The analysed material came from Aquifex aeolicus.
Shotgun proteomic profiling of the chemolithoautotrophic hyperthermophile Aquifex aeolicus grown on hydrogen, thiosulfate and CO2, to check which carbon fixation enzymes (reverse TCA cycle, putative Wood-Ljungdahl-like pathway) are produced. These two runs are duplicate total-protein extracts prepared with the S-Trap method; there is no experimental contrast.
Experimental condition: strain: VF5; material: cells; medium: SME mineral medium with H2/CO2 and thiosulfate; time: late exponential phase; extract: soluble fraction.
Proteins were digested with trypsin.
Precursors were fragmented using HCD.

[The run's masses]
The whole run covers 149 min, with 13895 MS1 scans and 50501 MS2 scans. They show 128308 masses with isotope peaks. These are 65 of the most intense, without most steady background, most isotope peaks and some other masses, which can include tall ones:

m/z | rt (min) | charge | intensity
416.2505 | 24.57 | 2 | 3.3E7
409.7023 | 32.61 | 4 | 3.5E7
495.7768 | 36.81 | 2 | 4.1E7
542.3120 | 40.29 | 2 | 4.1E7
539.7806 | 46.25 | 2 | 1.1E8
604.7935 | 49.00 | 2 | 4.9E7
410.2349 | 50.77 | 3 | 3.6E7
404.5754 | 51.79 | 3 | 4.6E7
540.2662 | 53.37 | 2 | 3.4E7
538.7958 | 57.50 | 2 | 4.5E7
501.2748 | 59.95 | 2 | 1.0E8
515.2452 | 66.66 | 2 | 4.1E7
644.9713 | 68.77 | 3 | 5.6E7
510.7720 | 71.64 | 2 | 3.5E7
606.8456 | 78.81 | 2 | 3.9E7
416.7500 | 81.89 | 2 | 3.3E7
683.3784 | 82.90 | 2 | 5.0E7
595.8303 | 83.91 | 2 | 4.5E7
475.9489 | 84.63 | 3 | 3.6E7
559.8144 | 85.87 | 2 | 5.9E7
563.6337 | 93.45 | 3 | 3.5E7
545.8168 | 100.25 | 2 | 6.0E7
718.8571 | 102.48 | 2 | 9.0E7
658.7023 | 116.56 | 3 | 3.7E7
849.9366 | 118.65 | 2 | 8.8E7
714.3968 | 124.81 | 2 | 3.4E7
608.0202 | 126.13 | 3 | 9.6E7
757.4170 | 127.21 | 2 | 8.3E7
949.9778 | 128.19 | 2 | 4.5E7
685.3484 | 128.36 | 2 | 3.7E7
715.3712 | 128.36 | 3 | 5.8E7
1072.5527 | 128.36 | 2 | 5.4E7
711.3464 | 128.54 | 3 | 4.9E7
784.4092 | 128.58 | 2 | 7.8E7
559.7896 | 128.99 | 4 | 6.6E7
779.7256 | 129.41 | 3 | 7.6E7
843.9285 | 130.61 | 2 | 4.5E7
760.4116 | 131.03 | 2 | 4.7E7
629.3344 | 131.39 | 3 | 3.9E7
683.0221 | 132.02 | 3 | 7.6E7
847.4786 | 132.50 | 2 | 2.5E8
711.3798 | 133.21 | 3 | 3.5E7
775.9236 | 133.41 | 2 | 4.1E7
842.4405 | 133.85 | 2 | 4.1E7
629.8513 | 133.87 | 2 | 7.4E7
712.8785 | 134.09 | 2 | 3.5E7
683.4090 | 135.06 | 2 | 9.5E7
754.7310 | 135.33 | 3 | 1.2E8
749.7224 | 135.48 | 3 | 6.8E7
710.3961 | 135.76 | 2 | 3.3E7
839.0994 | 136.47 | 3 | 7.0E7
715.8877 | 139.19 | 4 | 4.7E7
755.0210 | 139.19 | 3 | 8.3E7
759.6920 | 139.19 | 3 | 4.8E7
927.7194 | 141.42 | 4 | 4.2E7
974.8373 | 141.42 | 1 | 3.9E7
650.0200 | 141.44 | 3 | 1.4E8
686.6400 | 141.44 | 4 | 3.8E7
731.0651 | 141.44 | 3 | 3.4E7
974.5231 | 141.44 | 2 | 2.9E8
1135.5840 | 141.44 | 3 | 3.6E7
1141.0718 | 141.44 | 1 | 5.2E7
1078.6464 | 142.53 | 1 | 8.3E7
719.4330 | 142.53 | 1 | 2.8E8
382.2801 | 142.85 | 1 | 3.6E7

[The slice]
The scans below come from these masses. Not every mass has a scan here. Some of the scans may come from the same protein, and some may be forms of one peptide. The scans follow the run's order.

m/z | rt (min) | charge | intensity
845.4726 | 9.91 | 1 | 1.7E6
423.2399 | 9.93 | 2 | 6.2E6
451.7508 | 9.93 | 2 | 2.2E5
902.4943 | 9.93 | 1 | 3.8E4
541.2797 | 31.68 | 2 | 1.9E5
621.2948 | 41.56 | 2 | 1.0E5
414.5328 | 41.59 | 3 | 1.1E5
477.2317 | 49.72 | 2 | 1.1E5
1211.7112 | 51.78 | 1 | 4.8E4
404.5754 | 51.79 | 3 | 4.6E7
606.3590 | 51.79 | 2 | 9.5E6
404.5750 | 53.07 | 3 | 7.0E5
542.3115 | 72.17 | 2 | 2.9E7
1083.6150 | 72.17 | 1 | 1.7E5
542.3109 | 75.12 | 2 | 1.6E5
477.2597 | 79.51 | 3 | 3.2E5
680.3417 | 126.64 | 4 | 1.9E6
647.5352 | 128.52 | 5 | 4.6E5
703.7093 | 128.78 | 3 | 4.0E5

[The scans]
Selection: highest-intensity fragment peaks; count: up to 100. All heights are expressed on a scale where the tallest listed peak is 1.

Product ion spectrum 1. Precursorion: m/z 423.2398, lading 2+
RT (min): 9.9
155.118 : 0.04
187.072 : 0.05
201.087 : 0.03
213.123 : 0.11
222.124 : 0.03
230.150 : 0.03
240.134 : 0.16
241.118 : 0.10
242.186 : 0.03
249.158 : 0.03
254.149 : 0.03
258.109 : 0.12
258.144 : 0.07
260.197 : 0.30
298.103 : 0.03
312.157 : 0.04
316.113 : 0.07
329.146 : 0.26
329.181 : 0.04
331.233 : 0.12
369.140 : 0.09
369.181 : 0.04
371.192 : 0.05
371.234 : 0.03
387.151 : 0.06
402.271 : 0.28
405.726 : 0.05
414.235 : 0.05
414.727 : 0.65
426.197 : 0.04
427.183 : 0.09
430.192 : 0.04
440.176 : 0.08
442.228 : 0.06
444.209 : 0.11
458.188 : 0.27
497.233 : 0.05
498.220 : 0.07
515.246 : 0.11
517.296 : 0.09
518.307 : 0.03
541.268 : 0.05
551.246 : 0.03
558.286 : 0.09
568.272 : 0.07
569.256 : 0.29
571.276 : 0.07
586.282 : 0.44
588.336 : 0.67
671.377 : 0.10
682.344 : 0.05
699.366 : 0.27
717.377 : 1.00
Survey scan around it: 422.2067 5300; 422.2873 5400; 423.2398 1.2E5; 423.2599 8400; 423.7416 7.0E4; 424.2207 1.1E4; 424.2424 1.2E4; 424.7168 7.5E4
Putative peptide: KEADAALK
Confidence in the match: 0.99
Source protein: HU family DNA-binding protein (ENJ61_09085, A0A7C5QMK4)
Fragment ions:
- 187.072: int(AD)
- 201.087: int(EA)
- 230.150: a2
- 240.134: b2-H2O
- 241.118: b2-NH3
- 242.186: y2-H2O
- 258.109: int(ADA)
- 258.144: b2
- 260.197: y2
- 298.103: int(EAD-H2O)
- 312.157: b3-NH3
- 316.113: int(EAD)
- 329.146: int(ADAA)
- 329.181: b3
- 331.233: y3
- 371.192: int(DAAL)
- 387.151: int(EADA)
- 402.271: y4
- 414.235: precursor-H2O^2
- 414.727: precursor-NH3^2
- 426.197: b4-H2O
- 427.183: b4-NH3
- 444.209: b4
- 497.233: b5-H2O
- 498.220: b5-NH3
- 515.246: b5
- 517.296: y5
- 558.286: a6
- 568.272: b6-H2O
- 569.256: b6-NH3
- 586.282: b6
- 588.336: y6
- 682.344: b7-NH3
- 699.366: b7
- 717.377: y7

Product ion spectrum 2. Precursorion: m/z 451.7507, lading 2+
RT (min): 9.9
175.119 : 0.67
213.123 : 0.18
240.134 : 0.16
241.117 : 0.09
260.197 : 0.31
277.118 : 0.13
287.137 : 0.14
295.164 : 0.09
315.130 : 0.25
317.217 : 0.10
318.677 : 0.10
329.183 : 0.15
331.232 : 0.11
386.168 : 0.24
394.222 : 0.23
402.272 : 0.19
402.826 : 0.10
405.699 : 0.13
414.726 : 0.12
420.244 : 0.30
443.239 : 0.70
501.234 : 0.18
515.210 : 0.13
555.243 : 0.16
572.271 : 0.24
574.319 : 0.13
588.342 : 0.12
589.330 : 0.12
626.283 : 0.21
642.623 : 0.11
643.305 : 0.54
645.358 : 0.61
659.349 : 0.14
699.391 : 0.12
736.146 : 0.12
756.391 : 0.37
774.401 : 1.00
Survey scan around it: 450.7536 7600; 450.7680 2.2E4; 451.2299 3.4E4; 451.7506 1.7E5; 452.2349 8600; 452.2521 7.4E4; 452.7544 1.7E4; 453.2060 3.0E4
Against scan 1, this peptide measures about 57.02 Da heavier. The peaks in common include that scan's b3, y2, y3 and y4. Moved by the same mass: scan 1's b4 to 501.234, b5 to 572.271, b6 to 643.305, b7 to 756.391, y5 to 574.319.
Putative peptide: KEAD[Carbamidomethyl]AALK
Confidence in the match: 0.90
Source protein: HU family DNA-binding protein (ENJ61_09085, A0A7C5QMK4)
Fragment ions:
- 240.134: b2-H2O
- 241.117: b2-NH3
- 260.197: y2
- 315.130: int(AD[Carbamidomethyl]A)
- 329.183: b3
- 331.232: y3
- 386.168: int(AD[Carbamidomethyl]AA)
- 402.272: y4
- 443.239: precursor-NH3^2
- 501.234: b4
- 555.243: b5-NH3
- 572.271: b5
- 574.319: y5
- 626.283: b6-NH3
- 643.305: b6
- 645.358: y6
- 756.391: b7
- 774.401: y7

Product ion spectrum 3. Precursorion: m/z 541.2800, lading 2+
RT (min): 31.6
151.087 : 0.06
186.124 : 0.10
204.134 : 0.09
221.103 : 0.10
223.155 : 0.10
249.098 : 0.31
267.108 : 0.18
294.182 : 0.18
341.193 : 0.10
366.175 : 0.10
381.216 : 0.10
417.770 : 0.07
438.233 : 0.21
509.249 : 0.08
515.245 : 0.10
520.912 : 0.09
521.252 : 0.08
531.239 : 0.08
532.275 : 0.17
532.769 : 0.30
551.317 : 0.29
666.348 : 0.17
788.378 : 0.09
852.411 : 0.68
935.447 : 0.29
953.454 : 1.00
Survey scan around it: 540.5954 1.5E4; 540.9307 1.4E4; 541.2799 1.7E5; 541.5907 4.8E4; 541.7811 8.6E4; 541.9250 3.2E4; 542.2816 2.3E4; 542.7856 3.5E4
Putative peptide: KTGEDIGSFK
Confidence in the match: 0.99
Source protein: Uncharacterized protein aq_1627 (aq_1627, O67549)
Fragment ions:
- 294.182: y2
- 381.216: y3
- 438.233: y4
- 531.239: b5
- 532.275: precursor-H2O^2
- 532.769: precursor-NH3^2
- 551.317: y5
- 666.348: y6
- 788.378: b8
- 852.411: y8
- 935.447: b9
- 953.454: y9

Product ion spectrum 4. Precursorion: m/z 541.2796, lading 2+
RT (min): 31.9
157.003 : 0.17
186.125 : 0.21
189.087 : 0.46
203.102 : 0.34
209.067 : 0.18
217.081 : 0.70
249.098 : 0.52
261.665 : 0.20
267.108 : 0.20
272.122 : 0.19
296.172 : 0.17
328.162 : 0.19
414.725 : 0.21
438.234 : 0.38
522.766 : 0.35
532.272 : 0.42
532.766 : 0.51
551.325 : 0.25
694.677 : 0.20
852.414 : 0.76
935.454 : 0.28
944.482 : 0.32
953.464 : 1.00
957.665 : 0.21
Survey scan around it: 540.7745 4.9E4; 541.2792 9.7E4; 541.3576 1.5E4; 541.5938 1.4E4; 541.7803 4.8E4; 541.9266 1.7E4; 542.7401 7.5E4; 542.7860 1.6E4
Same precursor as scan 3 and at about the same time. Recurring here: scan 3's b9, y4, y5, y8 and y9.
Putative peptide: KTGEDIGSFK
Confidence in the match: 0.99
Source protein: Uncharacterized protein aq_1627 (aq_1627, O67549)
Fragment ions:
- 438.234: y4
- 532.766: precursor-NH3^2
- 551.325: y5
- 852.414: y8
- 935.454: b9
- 953.464: y9

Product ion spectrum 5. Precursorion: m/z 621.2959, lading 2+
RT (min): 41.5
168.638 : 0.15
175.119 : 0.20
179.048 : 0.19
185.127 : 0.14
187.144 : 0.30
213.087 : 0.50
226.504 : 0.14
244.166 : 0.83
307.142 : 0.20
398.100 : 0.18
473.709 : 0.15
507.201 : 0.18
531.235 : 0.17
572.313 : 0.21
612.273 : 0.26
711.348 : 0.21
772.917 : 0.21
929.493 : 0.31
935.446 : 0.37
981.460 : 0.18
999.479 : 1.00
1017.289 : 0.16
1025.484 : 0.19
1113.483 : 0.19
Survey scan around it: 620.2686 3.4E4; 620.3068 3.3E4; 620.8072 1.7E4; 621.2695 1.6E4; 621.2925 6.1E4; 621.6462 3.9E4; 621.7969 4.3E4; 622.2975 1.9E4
Relative to scan 3, the neutral mass is about 160.03 Da heavier. Shared peaks include scan 3's b5 and b9. Moved by the same mass: that scan's y5 to 711.348 (y6 here), y9 to 1113.483 (y10 here).
Putative peptide: KTGEDIGSFKC[Carbamidomethyl]
Confidence in the match: 0.85
Alternatives: another sequence or form, 0.15
Source protein: Uncharacterized protein aq_1627 (aq_1627, O67549)
Fragment ions:
- 179.048: y1
- 307.142: y2
- 531.235: b5
- 711.348: y6
- 935.446: b9
- 1113.483: y10

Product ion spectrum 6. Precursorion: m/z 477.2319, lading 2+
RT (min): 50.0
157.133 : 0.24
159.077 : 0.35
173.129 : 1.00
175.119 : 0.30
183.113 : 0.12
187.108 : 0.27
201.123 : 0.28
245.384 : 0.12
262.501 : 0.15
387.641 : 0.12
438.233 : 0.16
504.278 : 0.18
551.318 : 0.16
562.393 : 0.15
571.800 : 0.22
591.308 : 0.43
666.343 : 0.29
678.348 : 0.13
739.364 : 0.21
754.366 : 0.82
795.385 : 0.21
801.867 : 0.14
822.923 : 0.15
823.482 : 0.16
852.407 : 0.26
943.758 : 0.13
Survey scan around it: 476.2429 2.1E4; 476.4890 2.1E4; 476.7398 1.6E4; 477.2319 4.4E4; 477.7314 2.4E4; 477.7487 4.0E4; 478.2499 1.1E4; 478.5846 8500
Relative to scan 4, this peptide measures about 128.10 Da lighter. Recurring here: that scan's y4, y5 and y8.
Putative peptide: TGEDIGSFK
Confidence in the match: 0.99
Source protein: Uncharacterized protein aq_1627 (aq_1627, O67549)
Fragment ions:
- 159.077: b2
- 438.233: y4
- 551.318: y5
- 666.343: y6
- 795.385: y7
- 852.407: y8

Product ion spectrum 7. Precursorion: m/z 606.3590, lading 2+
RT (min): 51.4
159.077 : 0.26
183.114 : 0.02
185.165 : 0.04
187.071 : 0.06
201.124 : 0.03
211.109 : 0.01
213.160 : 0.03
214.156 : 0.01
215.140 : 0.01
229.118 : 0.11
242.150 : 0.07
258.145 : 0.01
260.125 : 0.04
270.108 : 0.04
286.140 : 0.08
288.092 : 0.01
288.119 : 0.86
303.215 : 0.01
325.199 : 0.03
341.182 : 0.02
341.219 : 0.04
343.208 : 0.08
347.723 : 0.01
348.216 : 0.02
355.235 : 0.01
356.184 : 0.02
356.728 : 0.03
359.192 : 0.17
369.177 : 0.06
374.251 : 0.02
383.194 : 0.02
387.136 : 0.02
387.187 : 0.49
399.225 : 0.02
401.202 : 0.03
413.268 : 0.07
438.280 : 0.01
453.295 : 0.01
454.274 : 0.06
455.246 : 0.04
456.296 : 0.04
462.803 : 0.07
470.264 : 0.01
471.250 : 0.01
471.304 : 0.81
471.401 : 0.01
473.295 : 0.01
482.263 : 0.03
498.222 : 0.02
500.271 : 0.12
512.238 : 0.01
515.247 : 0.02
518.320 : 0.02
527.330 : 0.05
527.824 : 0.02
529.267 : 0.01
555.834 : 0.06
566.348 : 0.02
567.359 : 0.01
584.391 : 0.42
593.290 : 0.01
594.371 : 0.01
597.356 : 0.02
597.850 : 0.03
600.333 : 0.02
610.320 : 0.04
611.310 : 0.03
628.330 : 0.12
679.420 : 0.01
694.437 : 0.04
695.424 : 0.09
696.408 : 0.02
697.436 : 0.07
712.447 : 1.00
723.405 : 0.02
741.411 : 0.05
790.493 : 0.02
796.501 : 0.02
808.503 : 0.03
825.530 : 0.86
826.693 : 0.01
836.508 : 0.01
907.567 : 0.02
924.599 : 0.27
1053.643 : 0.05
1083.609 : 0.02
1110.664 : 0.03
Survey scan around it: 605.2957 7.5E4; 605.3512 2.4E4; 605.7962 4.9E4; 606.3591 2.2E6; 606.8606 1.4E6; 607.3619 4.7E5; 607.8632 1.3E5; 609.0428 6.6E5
Putative peptide: TGQ[Deamidated]VIQIPARK
Confidence in the match: 0.99
Source protein: HU family DNA-binding protein (ENJ61_09085, A0A7C5QMK4)
Fragment ions:
- 159.077: b2
- 185.165: int(VI-CO)
- 187.071: int(GQ[Deamidated])
- 201.124: int(Q[Deamidated]V-CO)
- 213.160: int(VI)
- 214.156: int(IQ-CO)
- 229.118: int(Q[Deamidated]V)
- 242.150: int(IQ)
- 260.125: a3
- 270.108: b3-H2O
- 286.140: int(GQ[Deamidated]V)
- 288.119: b3
- 303.215: y2
- 325.199: int(PAR)
- 341.219: int(VIQ)
- 348.216: y6-NH3^2
- 355.235: int(IQI)
- 356.728: y6^2
- 359.192: a4
- 369.177: b4-H2O
- 374.251: y3
- 387.187: b4
- 399.225: int(GQ[Deamidated]VI)
- 413.268: y7^2
- 438.280: int(IPAR)
- 453.295: y4-H2O
- 454.274: y4-NH3
- 462.803: y8^2
- 470.264: int(Q[Deamidated]VIQ)
- 471.304: y4
- 482.263: b5-H2O
- 500.271: b5
- 527.330: y9^2
- 555.834: y10^2
- 567.359: y5-NH3
- 584.391: y5
- 597.356: precursor-H2O^2
- 597.850: precursor-NH3^2
- 600.333: a6
- 610.320: b6-H2O
- 628.330: b6
- 695.424: y6-NH3
- 712.447: y6
- 723.405: b7-H2O
- 741.411: b7
- 808.503: y7-NH3
- 825.530: y7
- 907.567: y8-NH3
- 924.599: y8
- 1053.643: y9
- 1110.664: y10

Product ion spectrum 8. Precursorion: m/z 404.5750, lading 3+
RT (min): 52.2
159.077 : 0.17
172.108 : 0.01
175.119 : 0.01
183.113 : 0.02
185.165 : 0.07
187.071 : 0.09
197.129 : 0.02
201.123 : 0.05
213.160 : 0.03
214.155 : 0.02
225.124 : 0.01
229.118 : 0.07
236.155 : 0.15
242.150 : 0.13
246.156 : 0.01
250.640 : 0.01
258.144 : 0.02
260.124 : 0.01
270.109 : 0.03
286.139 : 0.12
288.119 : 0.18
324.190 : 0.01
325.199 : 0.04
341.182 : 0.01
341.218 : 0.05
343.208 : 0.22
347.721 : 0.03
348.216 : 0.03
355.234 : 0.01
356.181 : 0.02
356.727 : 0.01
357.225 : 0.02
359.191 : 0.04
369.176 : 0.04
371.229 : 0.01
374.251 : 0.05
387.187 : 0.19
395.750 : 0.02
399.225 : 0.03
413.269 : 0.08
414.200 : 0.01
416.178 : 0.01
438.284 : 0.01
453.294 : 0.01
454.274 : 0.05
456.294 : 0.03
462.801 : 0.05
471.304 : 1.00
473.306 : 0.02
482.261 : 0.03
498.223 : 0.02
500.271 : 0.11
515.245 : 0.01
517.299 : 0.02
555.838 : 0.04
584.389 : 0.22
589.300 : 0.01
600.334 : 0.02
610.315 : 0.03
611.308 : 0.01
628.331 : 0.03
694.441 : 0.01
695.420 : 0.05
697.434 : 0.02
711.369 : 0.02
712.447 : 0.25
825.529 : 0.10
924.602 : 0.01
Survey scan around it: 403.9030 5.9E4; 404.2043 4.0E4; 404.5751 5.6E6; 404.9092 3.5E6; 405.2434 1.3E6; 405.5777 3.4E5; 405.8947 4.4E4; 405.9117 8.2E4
Same neutral mass as scan 7, in a different charge state. The peaks in common include that scan's y5, y6, y6^2, y7, y7^2, y8, y8^2 and y10^2.
Putative peptide: TGQ[Deamidated]VIQIPARK
Confidence in the match: 0.99
Source protein: HU family DNA-binding protein (ENJ61_09085, A0A7C5QMK4)
Fragment ions:
- 159.077: b2
- 185.165: int(VI-CO)
- 187.071: int(GQ[Deamidated])
- 201.123: int(Q[Deamidated]V-CO)
- 213.160: int(VI)
- 214.155: int(IQ-CO)
- 229.118: int(Q[Deamidated]V)
- 236.155: y4^2
- 242.150: int(IQ)
- 260.124: a3
- 270.109: b3-H2O
- 286.139: int(GQ[Deamidated]V)
- 288.119: b3
- 325.199: int(PAR)
- 341.218: int(VIQ)
- 348.216: y6-NH3^2
- 355.234: int(IQI)
- 356.727: y6^2
- 357.225: y3-NH3
- 359.191: a4
- 369.176: b4-H2O
- 374.251: y3
- 387.187: b4
- 399.225: int(GQ[Deamidated]VI)
- 413.269: y7^2
- 438.284: int(IPAR)
- 453.294: y4-H2O
- 454.274: y4-NH3
- 462.801: y8^2
- 471.304: y4
- 482.261: b5-H2O
- 500.271: b5
- 555.838: y10^2
- 584.389: y5
- 600.334: a6
- 610.315: b6-H2O
- 611.308: b6-NH3
- 628.331: b6
- 695.420: y6-NH3
- 712.447: y6
- 825.529: y7
- 924.602: y8

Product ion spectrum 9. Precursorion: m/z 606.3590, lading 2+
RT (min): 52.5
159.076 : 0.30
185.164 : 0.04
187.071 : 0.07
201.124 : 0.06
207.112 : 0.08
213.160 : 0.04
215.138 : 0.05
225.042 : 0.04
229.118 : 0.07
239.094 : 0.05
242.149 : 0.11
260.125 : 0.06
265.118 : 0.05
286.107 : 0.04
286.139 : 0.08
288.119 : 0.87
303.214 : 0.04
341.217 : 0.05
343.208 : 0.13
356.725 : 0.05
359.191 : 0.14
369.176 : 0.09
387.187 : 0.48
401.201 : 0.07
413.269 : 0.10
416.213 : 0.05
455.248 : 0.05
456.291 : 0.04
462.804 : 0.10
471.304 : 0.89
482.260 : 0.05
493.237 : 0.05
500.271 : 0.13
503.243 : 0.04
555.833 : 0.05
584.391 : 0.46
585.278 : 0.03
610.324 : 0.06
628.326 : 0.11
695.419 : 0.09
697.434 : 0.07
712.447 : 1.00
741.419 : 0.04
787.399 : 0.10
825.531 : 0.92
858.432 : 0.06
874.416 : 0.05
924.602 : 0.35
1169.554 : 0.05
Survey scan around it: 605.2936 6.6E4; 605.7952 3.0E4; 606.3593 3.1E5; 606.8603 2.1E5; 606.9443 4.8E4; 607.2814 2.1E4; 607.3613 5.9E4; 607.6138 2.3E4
The same precursor as scan 7. Shared peaks include scan 7's y5, y6, y6^2, y7, y7^2, y8, y8^2 and y10^2.
Putative peptide: TGQ[Deamidated]VIQIPARK
Confidence in the match: 0.99
Source protein: HU family DNA-binding protein (ENJ61_09085, A0A7C5QMK4)
Fragment ions:
- 159.076: b2
- 185.164: int(VI-CO)
- 187.071: int(GQ[Deamidated])
- 201.124: int(Q[Deamidated]V-CO)
- 213.160: int(VI)
- 229.118: int(Q[Deamidated]V)
- 242.149: int(IQ)
- 260.125: a3
- 286.139: int(GQ[Deamidated]V)
- 288.119: b3
- 303.214: y2
- 341.217: int(VIQ)
- 356.725: y6^2
- 359.191: a4
- 369.176: b4-H2O
- 387.187: b4
- 413.269: y7^2
- 462.804: y8^2
- 471.304: y4
- 482.260: b5-H2O
- 500.271: b5
- 555.833: y10^2
- 584.391: y5
- 610.324: b6-H2O
- 628.326: b6
- 695.419: y6-NH3
- 712.447: y6
- 741.419: b7
- 825.531: y7
- 924.602: y8

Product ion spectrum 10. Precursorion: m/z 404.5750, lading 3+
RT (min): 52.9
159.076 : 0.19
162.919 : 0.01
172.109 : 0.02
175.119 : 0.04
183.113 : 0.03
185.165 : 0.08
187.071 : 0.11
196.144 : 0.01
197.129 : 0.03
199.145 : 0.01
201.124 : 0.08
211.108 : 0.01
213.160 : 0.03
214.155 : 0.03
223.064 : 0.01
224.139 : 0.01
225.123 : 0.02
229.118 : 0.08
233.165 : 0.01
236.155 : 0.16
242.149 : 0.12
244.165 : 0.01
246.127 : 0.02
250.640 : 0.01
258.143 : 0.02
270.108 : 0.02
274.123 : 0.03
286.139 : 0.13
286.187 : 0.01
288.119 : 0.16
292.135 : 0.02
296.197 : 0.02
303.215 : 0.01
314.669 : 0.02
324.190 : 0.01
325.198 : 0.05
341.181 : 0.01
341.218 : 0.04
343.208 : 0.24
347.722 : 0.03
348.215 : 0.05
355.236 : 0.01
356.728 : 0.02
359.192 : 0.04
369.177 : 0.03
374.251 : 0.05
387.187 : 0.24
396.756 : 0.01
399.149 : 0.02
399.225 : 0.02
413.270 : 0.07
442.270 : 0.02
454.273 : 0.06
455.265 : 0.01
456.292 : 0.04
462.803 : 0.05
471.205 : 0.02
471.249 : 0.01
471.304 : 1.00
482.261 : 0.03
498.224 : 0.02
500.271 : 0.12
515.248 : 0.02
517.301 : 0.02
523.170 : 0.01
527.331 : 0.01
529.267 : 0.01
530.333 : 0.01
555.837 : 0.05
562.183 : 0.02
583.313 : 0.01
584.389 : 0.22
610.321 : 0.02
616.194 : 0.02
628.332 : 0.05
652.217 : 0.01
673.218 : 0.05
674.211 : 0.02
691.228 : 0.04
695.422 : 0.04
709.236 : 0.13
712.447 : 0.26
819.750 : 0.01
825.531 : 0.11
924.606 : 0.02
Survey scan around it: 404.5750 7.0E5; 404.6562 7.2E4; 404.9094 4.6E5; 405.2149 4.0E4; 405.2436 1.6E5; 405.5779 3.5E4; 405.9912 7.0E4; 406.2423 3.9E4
The same precursor as scan 8. Recurring here: that scan's y5, y6, y6^2, y7, y7^2, y8, y8^2 and y10^2.
Putative peptide: TGQ[Deamidated]VIQIPARK
Confidence in the match: 0.99
Source protein: HU family DNA-binding protein (ENJ61_09085, A0A7C5QMK4)
Fragment ions:
- 159.076: b2
- 185.165: int(VI-CO)
- 187.071: int(GQ[Deamidated])
- 201.124: int(Q[Deamidated]V-CO)
- 213.160: int(VI)
- 214.155: int(IQ-CO)
- 229.118: int(Q[Deamidated]V)
- 236.155: y4^2
- 242.149: int(IQ)
- 270.108: b3-H2O
- 286.139: int(GQ[Deamidated]V)
- 286.187: y2-NH3
- 288.119: b3
- 303.215: y2
- 325.198: int(PAR)
- 341.218: int(VIQ)
- 348.215: y6-NH3^2
- 355.236: int(IQI)
- 356.728: y6^2
- 359.192: a4
- 369.177: b4-H2O
- 374.251: y3
- 387.187: b4
- 399.225: int(GQ[Deamidated]VI)
- 413.270: y7^2
- 454.273: y4-NH3
- 462.803: y8^2
- 471.304: y4
- 482.261: b5-H2O
- 500.271: b5
- 527.331: y9^2
- 555.837: y10^2
- 584.389: y5
- 610.321: b6-H2O
- 628.332: b6
- 695.422: y6-NH3
- 712.447: y6
- 825.531: y7
- 924.606: y8

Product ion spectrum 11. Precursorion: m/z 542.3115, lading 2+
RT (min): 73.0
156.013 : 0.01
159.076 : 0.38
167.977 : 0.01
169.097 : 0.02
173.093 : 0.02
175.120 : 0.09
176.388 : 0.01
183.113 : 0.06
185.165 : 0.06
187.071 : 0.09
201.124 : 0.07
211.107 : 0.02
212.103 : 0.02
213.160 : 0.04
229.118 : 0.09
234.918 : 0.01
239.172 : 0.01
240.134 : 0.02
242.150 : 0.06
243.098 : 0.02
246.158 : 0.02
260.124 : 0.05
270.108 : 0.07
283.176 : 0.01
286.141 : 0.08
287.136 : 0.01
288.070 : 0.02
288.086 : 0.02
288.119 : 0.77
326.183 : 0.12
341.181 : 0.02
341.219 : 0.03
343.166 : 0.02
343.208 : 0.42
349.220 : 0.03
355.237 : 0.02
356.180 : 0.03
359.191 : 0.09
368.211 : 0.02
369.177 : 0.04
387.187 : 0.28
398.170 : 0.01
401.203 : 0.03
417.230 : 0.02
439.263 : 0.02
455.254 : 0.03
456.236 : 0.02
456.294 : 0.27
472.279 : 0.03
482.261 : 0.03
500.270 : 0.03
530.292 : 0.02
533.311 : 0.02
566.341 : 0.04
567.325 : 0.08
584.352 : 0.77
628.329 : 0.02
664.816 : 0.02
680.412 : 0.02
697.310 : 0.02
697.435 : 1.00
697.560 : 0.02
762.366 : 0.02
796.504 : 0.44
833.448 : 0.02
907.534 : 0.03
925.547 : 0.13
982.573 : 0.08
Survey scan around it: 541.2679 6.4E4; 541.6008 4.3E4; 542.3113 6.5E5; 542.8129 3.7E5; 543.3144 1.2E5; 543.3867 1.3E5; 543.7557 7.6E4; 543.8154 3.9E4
Compared with scan 8, the neutral mass is about 128.09 Da lighter. Shared peaks include scan 8's b2, b3, b4, b5 and b6. Moved by the same mass: that scan's y3 to 246.158 (y2 here), y4 to 343.208 (y3 here), y5 to 456.294 (y4 here), y6 to 584.352 (y5 here), y7 to 697.435 (y6 here).
Putative peptide: TGQ[Deamidated]VIQIPAR
Confidence in the match: 0.99
Source protein: HU family DNA-binding protein (ENJ61_09085, A0A7C5QMK4)
Fragment ions:
- 159.076: b2
- 169.097: int(PA)
- 175.120: y1
- 185.165: int(VI-CO)
- 187.071: int(GQ[Deamidated])
- 201.124: int(Q[Deamidated]V-CO)
- 213.160: int(VI)
- 229.118: int(Q[Deamidated]V)
- 242.150: int(IQ)
- 246.158: y2
- 260.124: a3
- 270.108: b3-H2O
- 286.141: int(GQ[Deamidated]V)
- 288.119: b3
- 326.183: y3-NH3
- 341.219: int(VIQ)
- 343.208: y3
- 349.220: y6^2
- 359.191: a4
- 369.177: b4-H2O
- 387.187: b4
- 439.263: y4-NH3
- 456.294: y4
- 472.279: a5
- 482.261: b5-H2O
- 500.270: b5
- 533.311: precursor-H2O^2
- 567.325: y5-NH3
- 584.352: y5
- 628.329: b6
- 680.412: y6-NH3
- 697.435: y6
- 796.504: y7
- 925.547: y8
- 982.573: y9

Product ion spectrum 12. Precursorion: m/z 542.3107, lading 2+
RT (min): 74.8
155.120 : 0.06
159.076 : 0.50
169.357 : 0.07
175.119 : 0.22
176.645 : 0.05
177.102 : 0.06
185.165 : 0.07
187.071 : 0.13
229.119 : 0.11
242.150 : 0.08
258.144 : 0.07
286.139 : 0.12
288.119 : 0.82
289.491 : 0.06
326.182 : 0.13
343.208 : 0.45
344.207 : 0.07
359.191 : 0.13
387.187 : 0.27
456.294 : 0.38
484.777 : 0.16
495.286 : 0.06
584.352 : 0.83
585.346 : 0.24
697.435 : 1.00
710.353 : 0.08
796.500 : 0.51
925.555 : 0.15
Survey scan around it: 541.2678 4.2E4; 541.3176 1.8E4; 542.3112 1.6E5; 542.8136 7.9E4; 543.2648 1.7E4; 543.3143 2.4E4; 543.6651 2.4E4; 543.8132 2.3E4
The same precursor as scan 11, but 2 min later. Shared peaks include scan 11's b3, b4, y1, y3, y4, y5, y6 and y7.
Putative peptide: TGQ[Deamidated]VIQIPAR
Confidence in the match: 0.99
Source protein: HU family DNA-binding protein (ENJ61_09085, A0A7C5QMK4)
Fragment ions:
- 159.076: b2
- 175.119: y1
- 187.071: int(GQ[Deamidated])
- 229.119: int(Q[Deamidated]V)
- 242.150: int(IQ)
- 286.139: int(GQ[Deamidated]V)
- 288.119: b3
- 326.182: y3-NH3
- 343.208: y3
- 359.191: a4
- 387.187: b4
- 456.294: y4
- 584.352: y5
- 697.435: y6
- 796.500: y7

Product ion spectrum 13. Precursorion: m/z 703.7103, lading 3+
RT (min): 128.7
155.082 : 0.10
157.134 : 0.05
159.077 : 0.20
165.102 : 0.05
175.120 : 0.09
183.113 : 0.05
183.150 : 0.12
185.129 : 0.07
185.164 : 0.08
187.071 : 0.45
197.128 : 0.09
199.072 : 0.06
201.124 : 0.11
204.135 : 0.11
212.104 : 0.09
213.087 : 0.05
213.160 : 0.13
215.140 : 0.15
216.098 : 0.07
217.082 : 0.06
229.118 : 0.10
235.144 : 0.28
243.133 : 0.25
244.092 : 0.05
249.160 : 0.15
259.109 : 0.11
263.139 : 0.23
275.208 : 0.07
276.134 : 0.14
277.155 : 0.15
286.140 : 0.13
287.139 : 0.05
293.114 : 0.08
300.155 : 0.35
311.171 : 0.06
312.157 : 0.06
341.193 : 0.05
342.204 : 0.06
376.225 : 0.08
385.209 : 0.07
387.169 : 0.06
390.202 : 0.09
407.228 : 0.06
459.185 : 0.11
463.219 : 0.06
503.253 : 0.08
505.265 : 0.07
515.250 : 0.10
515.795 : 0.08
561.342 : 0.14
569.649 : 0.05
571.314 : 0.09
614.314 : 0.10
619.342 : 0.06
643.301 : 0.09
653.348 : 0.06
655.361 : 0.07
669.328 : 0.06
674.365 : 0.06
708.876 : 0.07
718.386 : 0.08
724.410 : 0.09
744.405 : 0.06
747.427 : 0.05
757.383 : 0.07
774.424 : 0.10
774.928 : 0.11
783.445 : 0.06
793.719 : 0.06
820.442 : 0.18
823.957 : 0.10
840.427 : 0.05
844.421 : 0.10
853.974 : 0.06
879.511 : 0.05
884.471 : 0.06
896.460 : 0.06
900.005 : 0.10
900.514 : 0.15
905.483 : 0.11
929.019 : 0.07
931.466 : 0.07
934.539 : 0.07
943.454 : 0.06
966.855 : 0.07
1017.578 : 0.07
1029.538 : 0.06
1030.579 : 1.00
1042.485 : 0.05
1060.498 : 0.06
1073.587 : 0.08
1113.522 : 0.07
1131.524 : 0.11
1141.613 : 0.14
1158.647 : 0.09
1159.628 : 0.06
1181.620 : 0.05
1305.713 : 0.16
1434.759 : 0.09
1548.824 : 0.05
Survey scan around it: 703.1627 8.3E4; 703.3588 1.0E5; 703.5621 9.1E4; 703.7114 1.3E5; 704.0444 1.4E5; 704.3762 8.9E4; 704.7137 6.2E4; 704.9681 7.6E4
Putative peptide: GEIYVLEFQPLSETDIKK
Confidence in the match: 0.99
Source protein: Uncharacterized protein aq_1627 (aq_1627, O67549)
Fragment ions:
- 159.077: a2
- 187.071: b2
- 275.208: y2
- 300.155: b3
- 342.204: int(VLE)
- 376.225: int(IYV)
- 390.202: int(LEF)
- 463.219: b4
- 505.265: int(EIYV)
- 515.795: y9^2
- 571.314: y10-NH3^2
- 653.348: y11^2
- 708.876: y12-H2O^2
- 774.424: y13^2
- 774.928: y13^2 13C
- 820.442: y7
- 823.957: y14^2
- 905.483: y15^2
- 1030.579: y9
- 1141.613: y10-NH3
- 1158.647: y10
- 1305.713: y11
- 1434.759: y12

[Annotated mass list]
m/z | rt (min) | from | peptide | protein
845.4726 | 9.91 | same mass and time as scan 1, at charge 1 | KEADAALK | HU family DNA-binding protein (A0A7C5QMK4)
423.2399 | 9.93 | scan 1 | KEADAALK | HU family DNA-binding protein (A0A7C5QMK4)
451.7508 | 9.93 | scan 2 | KEAD[Carbamidomethyl]AALK | HU family DNA-binding protein (A0A7C5QMK4)
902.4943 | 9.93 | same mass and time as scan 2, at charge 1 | KEAD[Carbamidomethyl]AALK | HU family DNA-binding protein (A0A7C5QMK4)
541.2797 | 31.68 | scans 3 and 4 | KTGEDIGSFK | aq_1627
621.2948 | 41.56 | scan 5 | KTGEDIGSFKC[Carbamidomethyl] | aq_1627
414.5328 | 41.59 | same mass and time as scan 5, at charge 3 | KTGEDIGSFKC[Carbamidomethyl] | aq_1627
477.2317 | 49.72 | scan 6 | TGEDIGSFK | aq_1627
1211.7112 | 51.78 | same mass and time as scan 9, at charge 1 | TGQ[Deamidated]VIQIPARK | HU family DNA-binding protein (A0A7C5QMK4)
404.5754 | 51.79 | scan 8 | TGQ[Deamidated]VIQIPARK | HU family DNA-binding protein (A0A7C5QMK4)
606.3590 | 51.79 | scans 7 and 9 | TGQ[Deamidated]VIQIPARK | HU family DNA-binding protein (A0A7C5QMK4)
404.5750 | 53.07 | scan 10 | TGQ[Deamidated]VIQIPARK | HU family DNA-binding protein (A0A7C5QMK4)
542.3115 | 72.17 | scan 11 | TGQ[Deamidated]VIQIPAR | HU family DNA-binding protein (A0A7C5QMK4)
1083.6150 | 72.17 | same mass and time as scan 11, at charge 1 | TGQ[Deamidated]VIQIPAR | HU family DNA-binding protein (A0A7C5QMK4)
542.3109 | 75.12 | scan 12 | TGQ[Deamidated]VIQIPAR | HU family DNA-binding protein (A0A7C5QMK4)
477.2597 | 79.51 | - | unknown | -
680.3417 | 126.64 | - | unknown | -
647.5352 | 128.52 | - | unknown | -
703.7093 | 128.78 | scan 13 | GEIYVLEFQPLSETDIKK | aq_1627

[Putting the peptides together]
- Scans 1, 2, 7, 8, 9, 10, 11 and 12: 3 peptides of HU family DNA-binding protein (ENJ61_09085, A0A7C5QMK4). These scans cover residues 19-26 and 65-75 of its 90 residues.
- Scans 3, 4, 5, 6 and 13: 4 peptides of Uncharacterized protein aq_1627 (aq_1627, O67549). These scans cover residues 85-102 and 116-126 of its 126 residues.